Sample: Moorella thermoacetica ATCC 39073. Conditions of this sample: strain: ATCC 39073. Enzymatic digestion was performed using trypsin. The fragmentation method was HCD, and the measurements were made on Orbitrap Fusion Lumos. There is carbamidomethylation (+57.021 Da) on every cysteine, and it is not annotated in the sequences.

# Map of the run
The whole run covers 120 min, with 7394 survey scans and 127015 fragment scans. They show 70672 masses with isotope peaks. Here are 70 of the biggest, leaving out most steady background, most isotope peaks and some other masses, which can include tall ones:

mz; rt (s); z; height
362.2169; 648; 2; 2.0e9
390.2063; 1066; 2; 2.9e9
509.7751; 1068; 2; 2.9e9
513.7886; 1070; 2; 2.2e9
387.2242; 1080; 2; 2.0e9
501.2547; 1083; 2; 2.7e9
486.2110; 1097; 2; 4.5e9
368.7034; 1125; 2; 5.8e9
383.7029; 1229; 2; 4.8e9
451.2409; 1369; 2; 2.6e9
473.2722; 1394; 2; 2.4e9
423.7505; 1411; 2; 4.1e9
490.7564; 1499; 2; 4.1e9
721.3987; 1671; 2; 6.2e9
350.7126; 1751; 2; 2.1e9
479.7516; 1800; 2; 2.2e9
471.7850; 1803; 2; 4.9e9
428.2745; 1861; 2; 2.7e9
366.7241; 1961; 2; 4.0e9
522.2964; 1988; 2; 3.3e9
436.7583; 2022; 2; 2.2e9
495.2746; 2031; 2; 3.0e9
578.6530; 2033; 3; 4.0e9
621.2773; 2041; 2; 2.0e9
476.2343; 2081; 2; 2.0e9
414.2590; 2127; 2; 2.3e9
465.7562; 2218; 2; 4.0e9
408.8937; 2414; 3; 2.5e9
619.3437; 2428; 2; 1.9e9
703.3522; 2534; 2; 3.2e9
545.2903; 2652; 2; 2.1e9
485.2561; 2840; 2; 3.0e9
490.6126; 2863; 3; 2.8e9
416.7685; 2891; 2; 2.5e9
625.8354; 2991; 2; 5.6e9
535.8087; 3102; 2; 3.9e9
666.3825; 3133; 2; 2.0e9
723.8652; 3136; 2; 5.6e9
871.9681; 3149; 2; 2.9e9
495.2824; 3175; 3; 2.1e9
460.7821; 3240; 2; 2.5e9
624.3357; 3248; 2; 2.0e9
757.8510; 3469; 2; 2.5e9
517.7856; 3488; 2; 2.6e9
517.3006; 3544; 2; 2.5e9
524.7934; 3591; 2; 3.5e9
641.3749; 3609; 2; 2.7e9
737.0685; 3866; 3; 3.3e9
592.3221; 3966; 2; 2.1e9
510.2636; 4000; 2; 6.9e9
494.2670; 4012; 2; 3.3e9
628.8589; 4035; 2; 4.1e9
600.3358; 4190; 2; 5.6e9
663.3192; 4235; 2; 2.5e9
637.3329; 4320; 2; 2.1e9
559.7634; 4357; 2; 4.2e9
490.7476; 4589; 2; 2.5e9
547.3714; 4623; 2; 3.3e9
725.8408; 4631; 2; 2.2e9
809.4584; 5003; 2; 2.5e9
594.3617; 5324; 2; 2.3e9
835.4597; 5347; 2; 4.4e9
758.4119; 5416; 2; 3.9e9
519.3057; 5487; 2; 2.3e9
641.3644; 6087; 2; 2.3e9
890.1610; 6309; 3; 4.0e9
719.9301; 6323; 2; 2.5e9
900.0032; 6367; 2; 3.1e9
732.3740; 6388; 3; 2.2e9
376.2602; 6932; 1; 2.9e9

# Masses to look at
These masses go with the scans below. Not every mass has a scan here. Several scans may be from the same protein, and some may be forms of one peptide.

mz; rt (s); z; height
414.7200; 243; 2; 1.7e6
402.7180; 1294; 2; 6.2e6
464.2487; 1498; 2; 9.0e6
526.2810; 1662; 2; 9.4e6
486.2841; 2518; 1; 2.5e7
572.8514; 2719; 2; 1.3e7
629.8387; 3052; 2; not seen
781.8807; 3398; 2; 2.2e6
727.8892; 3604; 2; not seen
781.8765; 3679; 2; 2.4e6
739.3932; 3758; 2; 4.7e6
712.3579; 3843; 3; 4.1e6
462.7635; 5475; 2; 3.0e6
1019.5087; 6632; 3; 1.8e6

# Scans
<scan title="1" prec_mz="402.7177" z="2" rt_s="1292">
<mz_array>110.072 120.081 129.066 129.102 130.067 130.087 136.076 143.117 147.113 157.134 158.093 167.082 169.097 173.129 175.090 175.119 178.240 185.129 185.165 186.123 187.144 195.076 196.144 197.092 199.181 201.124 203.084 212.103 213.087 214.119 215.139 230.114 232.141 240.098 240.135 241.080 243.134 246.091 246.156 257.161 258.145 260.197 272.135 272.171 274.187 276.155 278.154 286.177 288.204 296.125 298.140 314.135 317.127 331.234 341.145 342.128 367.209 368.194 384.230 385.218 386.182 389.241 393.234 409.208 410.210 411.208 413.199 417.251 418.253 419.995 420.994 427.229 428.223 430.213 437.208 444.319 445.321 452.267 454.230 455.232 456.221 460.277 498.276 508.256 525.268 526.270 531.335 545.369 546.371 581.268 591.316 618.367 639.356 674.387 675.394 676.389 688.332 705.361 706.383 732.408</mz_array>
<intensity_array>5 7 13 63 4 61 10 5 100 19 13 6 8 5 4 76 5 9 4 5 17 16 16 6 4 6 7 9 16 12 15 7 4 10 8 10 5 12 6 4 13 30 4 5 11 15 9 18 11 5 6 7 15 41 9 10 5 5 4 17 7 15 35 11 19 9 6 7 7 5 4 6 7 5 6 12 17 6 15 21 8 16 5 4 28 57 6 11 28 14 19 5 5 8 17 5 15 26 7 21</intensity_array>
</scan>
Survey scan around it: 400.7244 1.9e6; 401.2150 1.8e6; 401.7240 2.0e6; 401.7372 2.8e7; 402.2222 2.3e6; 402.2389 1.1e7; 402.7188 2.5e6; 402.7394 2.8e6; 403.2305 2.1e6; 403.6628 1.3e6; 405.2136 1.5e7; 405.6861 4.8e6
Fragment annotation: 129.10 [y1-H2O+]; 130.09 [y1-NH3+]; 147.11 [y1+]; 186.12 [a2+]; 197.09 [b2-NH3+]; 214.12 [b2+]; 258.15 [y2-H2O+]; 276.16 [y2+]; 317.13 [int. NMA]; 389.24 [y3+]; 430.21 [int. NMAL]; 460.28 [y4+]; 591.32 [y5+]; 688.33 [y6-NH3+]; 705.36 [y6+]
Candidate sequences:
1. VNMALEK: 99%
Source protein: 2,5-dihydroxypyridine 5,6-dioxygenase (Moth_0213, Q2RLZ1)

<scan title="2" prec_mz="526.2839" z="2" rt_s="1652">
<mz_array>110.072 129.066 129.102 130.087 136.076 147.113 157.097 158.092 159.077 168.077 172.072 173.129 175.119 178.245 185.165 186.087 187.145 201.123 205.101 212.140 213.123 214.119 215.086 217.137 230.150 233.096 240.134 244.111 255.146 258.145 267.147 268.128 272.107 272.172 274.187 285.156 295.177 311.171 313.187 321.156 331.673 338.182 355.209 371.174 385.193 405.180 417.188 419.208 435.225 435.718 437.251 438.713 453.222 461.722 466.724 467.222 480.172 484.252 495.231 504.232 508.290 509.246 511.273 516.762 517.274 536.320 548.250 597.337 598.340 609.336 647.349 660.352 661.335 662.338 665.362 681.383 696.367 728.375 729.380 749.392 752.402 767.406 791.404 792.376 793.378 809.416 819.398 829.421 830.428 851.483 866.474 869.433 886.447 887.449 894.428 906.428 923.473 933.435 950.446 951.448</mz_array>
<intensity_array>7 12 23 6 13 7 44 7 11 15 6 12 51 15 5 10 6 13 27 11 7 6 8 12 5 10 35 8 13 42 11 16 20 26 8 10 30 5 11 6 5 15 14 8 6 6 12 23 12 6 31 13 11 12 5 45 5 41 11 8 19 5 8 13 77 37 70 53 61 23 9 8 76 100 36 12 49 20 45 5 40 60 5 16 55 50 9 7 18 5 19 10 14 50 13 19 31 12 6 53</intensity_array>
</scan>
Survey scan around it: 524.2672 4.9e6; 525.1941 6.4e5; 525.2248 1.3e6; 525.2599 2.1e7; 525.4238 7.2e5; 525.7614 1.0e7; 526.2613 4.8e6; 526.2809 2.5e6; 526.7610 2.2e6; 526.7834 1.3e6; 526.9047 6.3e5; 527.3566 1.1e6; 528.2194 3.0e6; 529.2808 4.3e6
Fragment annotation: 136.08 [Imm-Y]; 158.09 [a2+]; 168.08 [b2-H2O+]; 175.12 [y1+]; 186.09 [b2+]; 267.15 [b3-H2O+]; 268.13 [b3-NH3+]; 285.16 [b3+]; 321.16 [y2-NH3+]; 338.18 [y2+]; 508.29 [y4+]; 517.27 [prec-H2O++]; 609.34 [y5+]; 696.37 [y6+]; 749.39 [y7-H2O+]; 767.41 [y7+]; 866.47 [y8+]
Candidate sequences:
1. QGVASTGLYR: 90%
Source protein: 2,5-dihydroxypyridine 5,6-dioxygenase (Moth_0213, Q2RLZ1)
Probable co-eluting peptide: VGTMIEM(ox)PR/2 at m/z 525.26, with 157.10 [b2+]; 258.15 [b3+]; 272.17 [y2+]; 419.21 [y3+]; 548.25 [y4+]; 661.34 [y5+]; 792.38 [y6+]; 950.45 [y8+]

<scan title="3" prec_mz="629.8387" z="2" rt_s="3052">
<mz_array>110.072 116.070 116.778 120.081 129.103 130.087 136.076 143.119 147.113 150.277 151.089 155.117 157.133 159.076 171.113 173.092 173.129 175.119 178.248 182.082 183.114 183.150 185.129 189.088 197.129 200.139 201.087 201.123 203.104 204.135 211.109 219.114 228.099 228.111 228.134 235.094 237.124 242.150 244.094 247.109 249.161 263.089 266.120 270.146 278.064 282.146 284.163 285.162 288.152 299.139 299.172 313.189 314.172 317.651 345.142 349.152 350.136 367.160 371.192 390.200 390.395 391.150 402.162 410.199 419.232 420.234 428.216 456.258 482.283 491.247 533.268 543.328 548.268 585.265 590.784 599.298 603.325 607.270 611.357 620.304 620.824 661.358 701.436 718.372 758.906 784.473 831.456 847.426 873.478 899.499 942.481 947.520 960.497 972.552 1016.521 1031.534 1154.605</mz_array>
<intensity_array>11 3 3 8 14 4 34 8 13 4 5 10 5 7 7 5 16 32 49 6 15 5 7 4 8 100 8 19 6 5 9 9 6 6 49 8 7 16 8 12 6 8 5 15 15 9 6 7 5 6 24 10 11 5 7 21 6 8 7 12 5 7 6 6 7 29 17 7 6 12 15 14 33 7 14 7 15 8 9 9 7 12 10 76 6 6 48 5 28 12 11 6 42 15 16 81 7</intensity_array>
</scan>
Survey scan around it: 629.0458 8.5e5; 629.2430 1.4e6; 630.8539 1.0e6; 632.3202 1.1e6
Fragment annotation: 129.10 [y1-H2O+]; 130.09 [y1-NH3+]; 143.12 [int. LG-CO]; 147.11 [y1+]; 157.13 [int. LA-CO]; 159.08 [int. GT]; 171.11 [int. LG]; 173.09 [int. AE-CO]; 185.13 [int. LA]; 200.14 [a2+]; 201.09 [int. AE]; 211.11 [b2-NH3+]; 228.13 [b2+]; 244.09 [int. NE]; 282.15 [b3-NH3+]; 299.17 [b3+]; 314.17 [int. LAE]; 345.14 [int. TNE]; 371.19 [int. AELG]; 390.20 [y3+]; 402.16 [int. GTNE]; 410.20 [b4-H2O+]; 428.22 [b4+]; 491.25 [y4+]; 548.27 [y5+]; 620.82 [prec-H2O++]; 661.36 [y6+]; 718.37 [y7+]; 831.46 [y8+]; 942.48 [y9-H2O+]; 960.50 [y9+]; 1031.53 [y10+]
Candidate sequences:
1. NLAELGIGTNEK: 99%
Source protein: 2,5-dihydroxypyridine 5,6-dioxygenase (Moth_0213, Q2RLZ1)

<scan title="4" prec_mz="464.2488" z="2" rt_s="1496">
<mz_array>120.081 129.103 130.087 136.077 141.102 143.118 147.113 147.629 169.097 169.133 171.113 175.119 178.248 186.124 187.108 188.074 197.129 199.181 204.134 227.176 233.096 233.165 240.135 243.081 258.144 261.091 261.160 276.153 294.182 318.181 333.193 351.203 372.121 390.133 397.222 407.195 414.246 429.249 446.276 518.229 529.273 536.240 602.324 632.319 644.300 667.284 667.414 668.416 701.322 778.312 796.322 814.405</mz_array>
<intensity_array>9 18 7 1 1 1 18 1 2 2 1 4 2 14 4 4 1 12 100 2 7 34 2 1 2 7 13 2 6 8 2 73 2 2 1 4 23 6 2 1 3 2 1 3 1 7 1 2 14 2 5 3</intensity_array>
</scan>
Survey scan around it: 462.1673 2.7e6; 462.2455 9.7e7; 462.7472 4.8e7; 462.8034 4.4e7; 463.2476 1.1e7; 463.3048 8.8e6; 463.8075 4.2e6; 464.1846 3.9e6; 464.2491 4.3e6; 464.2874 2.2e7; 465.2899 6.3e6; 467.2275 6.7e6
Fragment annotation: 175.12 [y1+]; 199.18 [a2+]; 227.18 [b2+]; 397.22 [y4-NH3+]; 414.25 [y4+]; 529.27 [y5+]; 644.30 [y6+]; 701.32 [y7+]; 814.41 [y8+]
Candidate sequences:
1. LLGDDPAAR: 90%
Source protein: 2,5-dihydroxypyridine 5,6-dioxygenase (Moth_0213, Q2RLZ1)
Probable co-eluting peptide: MEMEMEK/2 at m/z 464.18, with 147.11 [y1+]; 261.09 [b2+]; 407.20 [y3+]; 536.24 [y4+]; 667.28 [y5+]; 796.32 [y6+]

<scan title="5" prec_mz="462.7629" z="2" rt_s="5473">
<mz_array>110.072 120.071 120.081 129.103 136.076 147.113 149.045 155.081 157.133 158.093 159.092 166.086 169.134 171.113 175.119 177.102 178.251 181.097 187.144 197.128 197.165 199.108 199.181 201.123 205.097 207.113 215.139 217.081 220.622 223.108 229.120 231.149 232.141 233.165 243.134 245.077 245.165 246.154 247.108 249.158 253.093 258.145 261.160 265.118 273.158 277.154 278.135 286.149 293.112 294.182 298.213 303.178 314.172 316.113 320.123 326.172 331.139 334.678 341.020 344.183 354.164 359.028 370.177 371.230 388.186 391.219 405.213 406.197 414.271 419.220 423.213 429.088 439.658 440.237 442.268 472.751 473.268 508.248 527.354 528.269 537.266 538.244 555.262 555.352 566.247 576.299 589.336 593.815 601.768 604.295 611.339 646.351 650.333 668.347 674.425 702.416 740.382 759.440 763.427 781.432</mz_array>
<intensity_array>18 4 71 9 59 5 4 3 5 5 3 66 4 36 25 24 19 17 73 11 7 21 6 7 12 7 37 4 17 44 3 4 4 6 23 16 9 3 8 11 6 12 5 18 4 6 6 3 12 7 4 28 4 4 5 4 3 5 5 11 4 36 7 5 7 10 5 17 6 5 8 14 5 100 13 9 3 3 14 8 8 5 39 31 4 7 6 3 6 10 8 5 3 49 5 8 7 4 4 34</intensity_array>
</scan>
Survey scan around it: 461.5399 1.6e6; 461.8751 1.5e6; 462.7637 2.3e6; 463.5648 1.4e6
Fragment annotation: none
Candidate sequences: no confident match

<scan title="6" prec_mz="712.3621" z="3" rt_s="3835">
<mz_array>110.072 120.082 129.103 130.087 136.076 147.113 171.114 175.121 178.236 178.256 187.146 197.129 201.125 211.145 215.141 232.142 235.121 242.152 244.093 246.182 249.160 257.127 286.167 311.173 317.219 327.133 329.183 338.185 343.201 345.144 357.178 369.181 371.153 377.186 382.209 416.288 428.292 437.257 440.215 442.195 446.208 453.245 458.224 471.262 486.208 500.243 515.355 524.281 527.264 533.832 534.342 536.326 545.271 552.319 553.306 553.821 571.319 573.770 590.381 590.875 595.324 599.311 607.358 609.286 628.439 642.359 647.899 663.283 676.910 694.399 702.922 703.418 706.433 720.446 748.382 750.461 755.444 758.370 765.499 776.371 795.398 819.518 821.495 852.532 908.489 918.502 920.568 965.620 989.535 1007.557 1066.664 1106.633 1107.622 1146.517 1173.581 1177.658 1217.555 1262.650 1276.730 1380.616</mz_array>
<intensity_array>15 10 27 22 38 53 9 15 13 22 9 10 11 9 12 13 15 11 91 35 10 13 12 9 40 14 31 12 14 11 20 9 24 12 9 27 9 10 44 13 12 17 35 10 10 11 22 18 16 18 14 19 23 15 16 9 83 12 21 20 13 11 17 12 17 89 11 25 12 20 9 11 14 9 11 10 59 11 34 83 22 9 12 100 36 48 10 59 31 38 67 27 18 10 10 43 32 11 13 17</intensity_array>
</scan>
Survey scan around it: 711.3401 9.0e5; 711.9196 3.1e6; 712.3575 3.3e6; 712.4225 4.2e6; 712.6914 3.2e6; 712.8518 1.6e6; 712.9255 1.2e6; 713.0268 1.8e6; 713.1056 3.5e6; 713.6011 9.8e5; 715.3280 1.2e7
Fragment annotation: 110.07 [Imm-H]; 136.08 [Imm-Y]; 175.12 [y1+]; 232.14 [y2+]; 235.12 [b2+]; 286.17 [y5++]; 345.14 [int. SGEA]; 382.21 [int. GNLP]; 442.20 [int. PSGEA]; 500.24 [b11-H2O++]; 553.31 [y5-H2O+]; 571.32 [y5+]; 573.77 [b12++]; 609.29 [b13++]; 642.36 [y6+]; 663.28 [b7+]; 755.44 [y7+]; 758.37 [b8-H2O+]; 776.37 [b8+]; 918.50 [y8+]; 989.54 [y9+]; 1146.52 [b12+]; 1217.56 [b13+]; 1262.65 [y12+]; 1380.62 [b14+]
Candidate sequences:
1. HPGEAGNLPSGEAYIAPLEGR: 90%
Source protein: 2,5-dihydroxypyridine 5,6-dioxygenase (Moth_0213, Q2RLZ1)

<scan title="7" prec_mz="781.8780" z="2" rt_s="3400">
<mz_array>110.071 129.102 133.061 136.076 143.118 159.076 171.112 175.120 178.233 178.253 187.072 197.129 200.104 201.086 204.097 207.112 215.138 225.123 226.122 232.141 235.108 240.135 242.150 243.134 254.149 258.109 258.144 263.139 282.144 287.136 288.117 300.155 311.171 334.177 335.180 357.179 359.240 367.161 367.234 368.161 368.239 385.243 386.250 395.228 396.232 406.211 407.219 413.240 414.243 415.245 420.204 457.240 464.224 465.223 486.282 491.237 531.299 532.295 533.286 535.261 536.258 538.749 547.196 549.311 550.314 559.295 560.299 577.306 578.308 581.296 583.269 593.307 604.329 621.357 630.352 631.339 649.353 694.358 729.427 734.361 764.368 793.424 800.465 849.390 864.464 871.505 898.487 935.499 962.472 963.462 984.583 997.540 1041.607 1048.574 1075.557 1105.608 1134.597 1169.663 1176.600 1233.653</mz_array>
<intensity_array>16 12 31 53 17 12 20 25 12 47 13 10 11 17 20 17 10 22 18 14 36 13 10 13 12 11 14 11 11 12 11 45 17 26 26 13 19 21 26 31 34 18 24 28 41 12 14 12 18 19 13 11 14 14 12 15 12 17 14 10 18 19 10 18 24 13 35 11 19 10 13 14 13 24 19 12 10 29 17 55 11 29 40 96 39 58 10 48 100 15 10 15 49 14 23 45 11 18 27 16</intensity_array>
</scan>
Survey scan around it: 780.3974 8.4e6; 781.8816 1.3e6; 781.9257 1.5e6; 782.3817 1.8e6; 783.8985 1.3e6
Fragment annotation: 175.12 [y1+]; 201.09 [b2+]; 232.14 [y2+]; 258.11 [b3+]; 420.20 [y4+]; 491.24 [y5+]; 583.27 [b6-H2O+]; 734.36 [y8+]; 849.39 [y9+]; 962.47 [y10+]; 1075.56 [y11+]; 1176.60 [y12+]
Candidate sequences:
1. AEGETIIDGSVAGMGR: 99%
Source protein: 2,5-dihydroxypyridine 5,6-dioxygenase (Moth_0213, Q2RLZ1)

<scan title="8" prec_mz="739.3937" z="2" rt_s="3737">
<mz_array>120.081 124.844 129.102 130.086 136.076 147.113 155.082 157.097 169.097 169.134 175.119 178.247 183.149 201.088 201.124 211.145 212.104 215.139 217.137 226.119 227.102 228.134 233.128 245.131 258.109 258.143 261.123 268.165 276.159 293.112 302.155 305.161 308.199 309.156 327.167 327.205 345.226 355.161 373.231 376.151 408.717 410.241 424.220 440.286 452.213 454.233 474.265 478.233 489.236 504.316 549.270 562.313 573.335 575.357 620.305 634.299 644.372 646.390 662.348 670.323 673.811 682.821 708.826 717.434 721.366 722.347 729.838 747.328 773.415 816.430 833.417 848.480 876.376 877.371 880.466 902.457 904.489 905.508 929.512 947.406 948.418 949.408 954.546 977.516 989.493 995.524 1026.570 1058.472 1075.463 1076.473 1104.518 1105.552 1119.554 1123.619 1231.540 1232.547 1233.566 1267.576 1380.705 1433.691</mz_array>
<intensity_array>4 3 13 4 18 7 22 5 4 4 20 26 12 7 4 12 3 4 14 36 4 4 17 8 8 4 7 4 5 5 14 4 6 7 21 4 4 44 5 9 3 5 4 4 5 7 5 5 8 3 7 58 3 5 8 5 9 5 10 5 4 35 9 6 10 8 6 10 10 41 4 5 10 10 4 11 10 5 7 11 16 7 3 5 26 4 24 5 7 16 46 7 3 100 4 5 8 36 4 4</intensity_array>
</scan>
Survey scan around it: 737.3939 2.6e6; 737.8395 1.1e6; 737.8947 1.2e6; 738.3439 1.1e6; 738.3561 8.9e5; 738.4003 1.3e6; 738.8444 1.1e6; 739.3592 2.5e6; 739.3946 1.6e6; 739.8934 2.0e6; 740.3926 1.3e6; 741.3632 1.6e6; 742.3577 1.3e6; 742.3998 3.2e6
Fragment annotation: 129.10 [y1-H2O+]; 130.09 [y1-NH3+]; 147.11 [y1+]; 155.08 [b2+]; 226.12 [b3+]; 258.11 [int. GAE]; 258.14 [y2-H2O+]; 268.17 [int. PVA]; 276.16 [y2+]; 308.20 [int. PPL]; 327.17 [a4+]; 355.16 [b4+]; 408.72 [y8++]; 410.24 [int. PVAAA]; 424.22 [a5+]; 452.21 [b5+]; 478.23 [y4+]; 504.32 [int. PPLPV]; 549.27 [b6+]; 562.31 [y11++]; 575.36 [int. PPLPVA]; 620.31 [y6+]; 662.35 [b7+]; 816.43 [y8+]; 929.51 [b10+]; 1026.57 [y10+]; 1123.62 [y11+]; 1380.71 [y14+]
Candidate sequences:
1. PGAEPPLPVAAAMEK: 99%
Source protein: 2,5-dihydroxypyridine 5,6-dioxygenase (Moth_0213, Q2RLZ1)

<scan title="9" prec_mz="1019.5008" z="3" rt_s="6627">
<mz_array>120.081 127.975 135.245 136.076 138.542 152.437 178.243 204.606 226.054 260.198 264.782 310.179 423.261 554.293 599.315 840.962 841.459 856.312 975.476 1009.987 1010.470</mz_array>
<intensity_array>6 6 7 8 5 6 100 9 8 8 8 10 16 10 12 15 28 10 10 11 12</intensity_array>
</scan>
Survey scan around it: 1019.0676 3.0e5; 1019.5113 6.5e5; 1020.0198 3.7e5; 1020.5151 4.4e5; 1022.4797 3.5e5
Fragment annotation: none
Candidate sequences: no reliable match

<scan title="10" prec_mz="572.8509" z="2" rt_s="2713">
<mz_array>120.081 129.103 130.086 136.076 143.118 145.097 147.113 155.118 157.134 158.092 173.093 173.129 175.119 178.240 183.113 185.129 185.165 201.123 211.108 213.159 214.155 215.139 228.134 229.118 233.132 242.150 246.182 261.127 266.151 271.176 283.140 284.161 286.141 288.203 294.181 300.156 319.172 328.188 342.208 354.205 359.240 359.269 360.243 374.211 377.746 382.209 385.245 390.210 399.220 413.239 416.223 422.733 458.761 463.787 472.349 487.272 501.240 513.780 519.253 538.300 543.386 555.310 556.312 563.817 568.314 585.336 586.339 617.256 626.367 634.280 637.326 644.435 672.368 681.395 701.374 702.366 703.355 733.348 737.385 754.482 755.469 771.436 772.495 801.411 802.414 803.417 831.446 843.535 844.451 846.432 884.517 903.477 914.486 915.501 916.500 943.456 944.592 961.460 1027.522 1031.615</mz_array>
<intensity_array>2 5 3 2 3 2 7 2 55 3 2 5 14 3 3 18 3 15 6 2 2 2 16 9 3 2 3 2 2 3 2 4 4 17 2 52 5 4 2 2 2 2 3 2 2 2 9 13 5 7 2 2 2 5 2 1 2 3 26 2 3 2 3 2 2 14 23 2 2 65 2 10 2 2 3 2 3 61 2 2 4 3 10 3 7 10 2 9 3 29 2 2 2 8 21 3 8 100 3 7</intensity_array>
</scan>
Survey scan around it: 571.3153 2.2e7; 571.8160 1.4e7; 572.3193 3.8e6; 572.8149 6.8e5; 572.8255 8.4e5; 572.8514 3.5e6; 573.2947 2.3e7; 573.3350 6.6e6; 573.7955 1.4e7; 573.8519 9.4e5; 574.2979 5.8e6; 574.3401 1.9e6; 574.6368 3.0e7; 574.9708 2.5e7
Fragment annotation: 129.10 [y1-H2O+]; 130.09 [y1-NH3+]; 147.11 [y1+]; 173.13 [a2+]; 183.11 [b2-H2O+]; 201.12 [b2+]; 246.18 [y2+]; 284.16 [b3-H2O+]; 359.27 [y3+]; 377.75 [y7-H2O++]; 463.79 [y9-H2O++]; 472.35 [y4+]; 543.39 [y5+]; 644.44 [y6+]; 754.48 [y7-H2O+]; 755.47 [y7-NH3+]; 772.50 [y7+]; 843.54 [y8+]; 944.59 [y9+]; 1031.62 [y10+]
Candidate sequences:
1. LSTAQTALLVK: 90%
Source protein: 2,5-dihydroxypyridine 5,6-dioxygenase (Moth_0213, Q2RLZ1)
Probable co-eluting peptide: AIDLVDEAGSR/2 at m/z 573.29, with 175.12 [y1+]; 185.13 [b2+]; 300.16 [b3+]; 319.17 [y3+]; 390.21 [y4+]; 413.24 [b4+]; 519.25 [y5+]; 634.28 [y6+]; 733.35 [y7+]; 846.43 [y8+]; 961.46 [y9+]

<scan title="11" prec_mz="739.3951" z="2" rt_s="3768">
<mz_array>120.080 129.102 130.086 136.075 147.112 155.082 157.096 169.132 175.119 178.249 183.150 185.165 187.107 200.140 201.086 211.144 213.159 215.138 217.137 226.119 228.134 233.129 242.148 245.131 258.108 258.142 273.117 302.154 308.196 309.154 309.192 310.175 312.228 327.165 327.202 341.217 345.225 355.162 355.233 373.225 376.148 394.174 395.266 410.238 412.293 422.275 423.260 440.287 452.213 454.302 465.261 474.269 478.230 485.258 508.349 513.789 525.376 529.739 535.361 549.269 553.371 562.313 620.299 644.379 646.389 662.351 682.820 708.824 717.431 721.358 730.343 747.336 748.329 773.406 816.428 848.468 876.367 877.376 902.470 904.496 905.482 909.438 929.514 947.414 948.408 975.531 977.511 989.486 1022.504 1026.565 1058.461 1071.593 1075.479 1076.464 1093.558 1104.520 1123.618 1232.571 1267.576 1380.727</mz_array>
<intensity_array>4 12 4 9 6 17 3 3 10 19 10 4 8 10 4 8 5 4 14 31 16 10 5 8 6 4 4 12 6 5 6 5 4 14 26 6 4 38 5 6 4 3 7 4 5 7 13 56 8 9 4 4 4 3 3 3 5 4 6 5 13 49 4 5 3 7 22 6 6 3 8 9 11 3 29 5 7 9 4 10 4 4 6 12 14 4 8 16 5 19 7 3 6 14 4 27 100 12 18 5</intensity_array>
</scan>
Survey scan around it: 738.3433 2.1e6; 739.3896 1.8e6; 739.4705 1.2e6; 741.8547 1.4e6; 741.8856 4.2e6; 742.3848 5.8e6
Same precursor as scan 8. The peaks in common include scan 8's y1+, y4+, y6+, y8+, y10+, y11+, y11++ and y14+.
Fragment annotation: 129.10 [y1-H2O+]; 130.09 [y1-NH3+]; 147.11 [y1+]; 155.08 [b2+]; 226.12 [b3+]; 242.15 [int. VAA]; 258.11 [int. GAE]; 258.14 [y2-H2O+]; 308.20 [int. PPL]; 327.17 [a4+]; 355.16 [b4+]; 410.24 [int. PVAAA]; 452.21 [b5+]; 465.26 [y9++]; 478.23 [y4+]; 513.79 [y10++]; 549.27 [b6+]; 562.31 [y11++]; 620.30 [y6+]; 662.35 [b7+]; 816.43 [y8+]; 929.51 [b10+]; 1026.57 [y10+]; 1071.59 [b12+]; 1123.62 [y11+]; 1380.73 [y14+]
Candidate sequences:
1. PGAEPPLPVAAAMEK: 90%
Source protein: 2,5-dihydroxypyridine 5,6-dioxygenase (Moth_0213, Q2RLZ1)

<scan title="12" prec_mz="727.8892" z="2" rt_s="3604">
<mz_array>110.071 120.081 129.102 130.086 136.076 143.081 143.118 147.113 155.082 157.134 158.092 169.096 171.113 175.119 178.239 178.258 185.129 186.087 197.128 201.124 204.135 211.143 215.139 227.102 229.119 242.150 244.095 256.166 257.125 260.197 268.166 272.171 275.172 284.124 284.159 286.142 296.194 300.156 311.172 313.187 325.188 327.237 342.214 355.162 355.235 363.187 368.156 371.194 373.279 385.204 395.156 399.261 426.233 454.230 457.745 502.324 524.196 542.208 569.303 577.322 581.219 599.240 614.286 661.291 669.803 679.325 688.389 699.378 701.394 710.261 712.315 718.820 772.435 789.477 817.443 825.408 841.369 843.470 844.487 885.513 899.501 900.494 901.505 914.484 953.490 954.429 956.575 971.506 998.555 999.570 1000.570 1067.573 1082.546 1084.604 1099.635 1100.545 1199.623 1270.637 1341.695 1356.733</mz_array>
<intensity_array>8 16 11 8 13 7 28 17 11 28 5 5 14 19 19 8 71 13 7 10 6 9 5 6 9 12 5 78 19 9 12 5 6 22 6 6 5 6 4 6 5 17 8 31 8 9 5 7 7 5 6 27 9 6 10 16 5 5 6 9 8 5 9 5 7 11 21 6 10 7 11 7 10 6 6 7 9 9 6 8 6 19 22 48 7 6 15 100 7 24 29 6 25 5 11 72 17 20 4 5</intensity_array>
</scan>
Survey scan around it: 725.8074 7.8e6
Fragment annotation: 129.10 [y1-H2O+]; 130.09 [y1-NH3+]; 143.08 [int. AA]; 143.12 [int. AV-CO]; 147.11 [y1+]; 155.08 [int. GP]; 157.13 [a2+]; 171.11 [int. AV]; 185.13 [b2+]; 201.12 [int. VE-CO]; 227.10 [int. PE]; 229.12 [int. VE]; 242.15 [int. AAV]; 256.17 [b3+]; 260.20 [y2+]; 284.12 [int. EGP]; 286.14 [int. VEG]; 300.16 [int. AVE]; 327.24 [a4+]; 355.24 [b4+]; 371.19 [int. AAVE]; 373.28 [y3+]; 457.75 [y8++]; 502.32 [y4+]; 542.21 [int. PEGEE]; 688.39 [y6+]; 914.48 [y8+]; 953.49 [y9-H2O+]; 971.51 [y9+]; 1082.55 [y10-H2O+]; 1100.55 [y10+]; 1199.62 [y11+]; 1341.70 [y13+]
Candidate sequences:
1. LAAVEGPEGEELLK: 99%
Source protein: 2,5-dihydroxypyridine 5,6-dioxygenase (Moth_0213, Q2RLZ1)

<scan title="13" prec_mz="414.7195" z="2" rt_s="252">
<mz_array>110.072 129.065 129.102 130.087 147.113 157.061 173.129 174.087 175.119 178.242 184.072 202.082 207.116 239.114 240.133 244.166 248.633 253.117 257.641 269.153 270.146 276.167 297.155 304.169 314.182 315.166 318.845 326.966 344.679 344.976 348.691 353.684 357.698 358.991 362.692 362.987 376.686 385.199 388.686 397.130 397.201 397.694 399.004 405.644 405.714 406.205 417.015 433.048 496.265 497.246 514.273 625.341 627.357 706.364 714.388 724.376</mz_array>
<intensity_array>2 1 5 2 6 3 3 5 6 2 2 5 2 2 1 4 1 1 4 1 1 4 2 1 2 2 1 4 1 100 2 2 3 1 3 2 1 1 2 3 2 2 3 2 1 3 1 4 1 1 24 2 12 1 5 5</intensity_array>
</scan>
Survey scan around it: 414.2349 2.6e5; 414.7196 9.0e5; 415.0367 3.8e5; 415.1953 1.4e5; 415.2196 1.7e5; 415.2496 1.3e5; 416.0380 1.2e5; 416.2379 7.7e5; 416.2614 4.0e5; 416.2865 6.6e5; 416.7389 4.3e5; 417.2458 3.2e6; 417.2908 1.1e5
Fragment annotation: 110.07 [Imm-H]; 174.09 [a2+]; 175.12 [y1+]; 184.07 [b2-H2O+]; 202.08 [b2+]; 248.63 [y4-H2O++]; 257.64 [y4++]; 276.17 [y2+]; 297.16 [b3-H2O+]; 314.18 [y5++]; 315.17 [b3+]; 348.69 [y6-H2O++]; 357.70 [y6++]; 405.71 [prec-H2O++]; 406.21 [prec-NH3++]; 496.27 [y4-H2O+]; 497.25 [y4-NH3+]; 514.27 [y4+]; 627.36 [y5+]; 714.39 [y6+]
Candidate sequences:
1. NSLTHTR: 99%
Source protein: 2,5-dihydroxypyridine 5,6-dioxygenase (Moth_0213, Q2RLZ1)

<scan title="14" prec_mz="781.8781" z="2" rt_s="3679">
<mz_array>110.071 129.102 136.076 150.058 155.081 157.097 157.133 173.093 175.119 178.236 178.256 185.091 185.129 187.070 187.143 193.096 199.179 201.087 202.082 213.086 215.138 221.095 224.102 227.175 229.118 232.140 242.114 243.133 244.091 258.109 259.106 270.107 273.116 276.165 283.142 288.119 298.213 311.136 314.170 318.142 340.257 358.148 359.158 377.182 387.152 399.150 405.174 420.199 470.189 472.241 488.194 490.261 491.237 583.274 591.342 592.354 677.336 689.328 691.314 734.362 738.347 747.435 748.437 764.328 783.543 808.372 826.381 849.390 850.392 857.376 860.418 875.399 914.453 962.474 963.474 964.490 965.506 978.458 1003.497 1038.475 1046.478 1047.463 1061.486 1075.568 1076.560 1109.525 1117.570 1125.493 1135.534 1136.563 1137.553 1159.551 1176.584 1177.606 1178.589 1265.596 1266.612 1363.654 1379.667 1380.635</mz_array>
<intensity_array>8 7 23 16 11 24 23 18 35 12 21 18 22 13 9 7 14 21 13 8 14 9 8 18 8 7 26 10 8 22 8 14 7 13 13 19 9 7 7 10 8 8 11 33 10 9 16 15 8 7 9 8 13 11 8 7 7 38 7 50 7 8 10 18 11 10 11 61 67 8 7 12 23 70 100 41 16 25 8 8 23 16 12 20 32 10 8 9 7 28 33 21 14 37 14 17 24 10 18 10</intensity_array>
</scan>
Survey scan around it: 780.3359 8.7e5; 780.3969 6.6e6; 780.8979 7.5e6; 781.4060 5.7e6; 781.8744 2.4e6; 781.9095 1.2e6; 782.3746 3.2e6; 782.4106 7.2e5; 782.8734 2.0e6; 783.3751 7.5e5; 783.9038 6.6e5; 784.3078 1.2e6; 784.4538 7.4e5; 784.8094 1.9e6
The same precursor as scan 7, but 5 min later. Recurring here: that scan's y2+, y4+, y5+, y8+, y9+, y10+, y11+ and y12+.
Fragment annotation: 173.09 [a2+]; 175.12 [y1+]; 201.09 [b2+]; 232.14 [y2+]; 258.11 [b3+]; 270.11 [int. GET-H2O]; 288.12 [int. GET]; 359.16 [a4+]; 387.15 [b4+]; 420.20 [y4+]; 470.19 [b5-H2O+]; 488.19 [b5+]; 491.24 [y5+]; 583.27 [b6-H2O+]; 677.34 [y7+]; 734.36 [y8+]; 849.39 [y9+]; 962.47 [y10+]; 1075.57 [y11+]; 1176.58 [y12+]
Candidate sequences:
1. AEGETIIDGSVAGMGR: 99%
Source protein: 2,5-dihydroxypyridine 5,6-dioxygenase (Moth_0213, Q2RLZ1)

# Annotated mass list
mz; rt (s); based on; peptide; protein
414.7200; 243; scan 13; NSLTHTR; 2,5-dihydroxypyridine 5,6-dioxygenase (Q2RLZ1)
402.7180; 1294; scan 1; VNMALEK; 2,5-dihydroxypyridine 5,6-dioxygenase (Q2RLZ1)
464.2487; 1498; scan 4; LLGDDPAAR; 2,5-dihydroxypyridine 5,6-dioxygenase (Q2RLZ1)
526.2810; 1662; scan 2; QGVASTGLYR; 2,5-dihydroxypyridine 5,6-dioxygenase (Q2RLZ1)
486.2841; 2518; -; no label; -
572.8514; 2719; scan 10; LSTAQTALLVK; 2,5-dihydroxypyridine 5,6-dioxygenase (Q2RLZ1)
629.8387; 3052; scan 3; NLAELGIGTNEK; 2,5-dihydroxypyridine 5,6-dioxygenase (Q2RLZ1)
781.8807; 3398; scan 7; AEGETIIDGSVAGMGR; 2,5-dihydroxypyridine 5,6-dioxygenase (Q2RLZ1)
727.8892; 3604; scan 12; LAAVEGPEGEELLK; 2,5-dihydroxypyridine 5,6-dioxygenase (Q2RLZ1)
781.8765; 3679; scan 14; AEGETIIDGSVAGMGR; 2,5-dihydroxypyridine 5,6-dioxygenase (Q2RLZ1)
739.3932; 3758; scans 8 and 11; PGAEPPLPVAAAMEK; 2,5-dihydroxypyridine 5,6-dioxygenase (Q2RLZ1)
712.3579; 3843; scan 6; HPGEAGNLPSGEAYIAPLEGR; 2,5-dihydroxypyridine 5,6-dioxygenase (Q2RLZ1)
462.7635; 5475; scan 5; no label; -
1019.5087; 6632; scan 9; no label; -

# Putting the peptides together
- Scans 1, 2, 3, 4, 6, 7, 8, 10, 11, 12, 13 and 14: 10 peptides of 2,5-dihydroxypyridine 5,6-dioxygenase (Moth_0213, Q2RLZ1). These scans cover residues 14-20, 61-75, 85-91, 137-147, 160-206 and 220-254 of its 315 residues.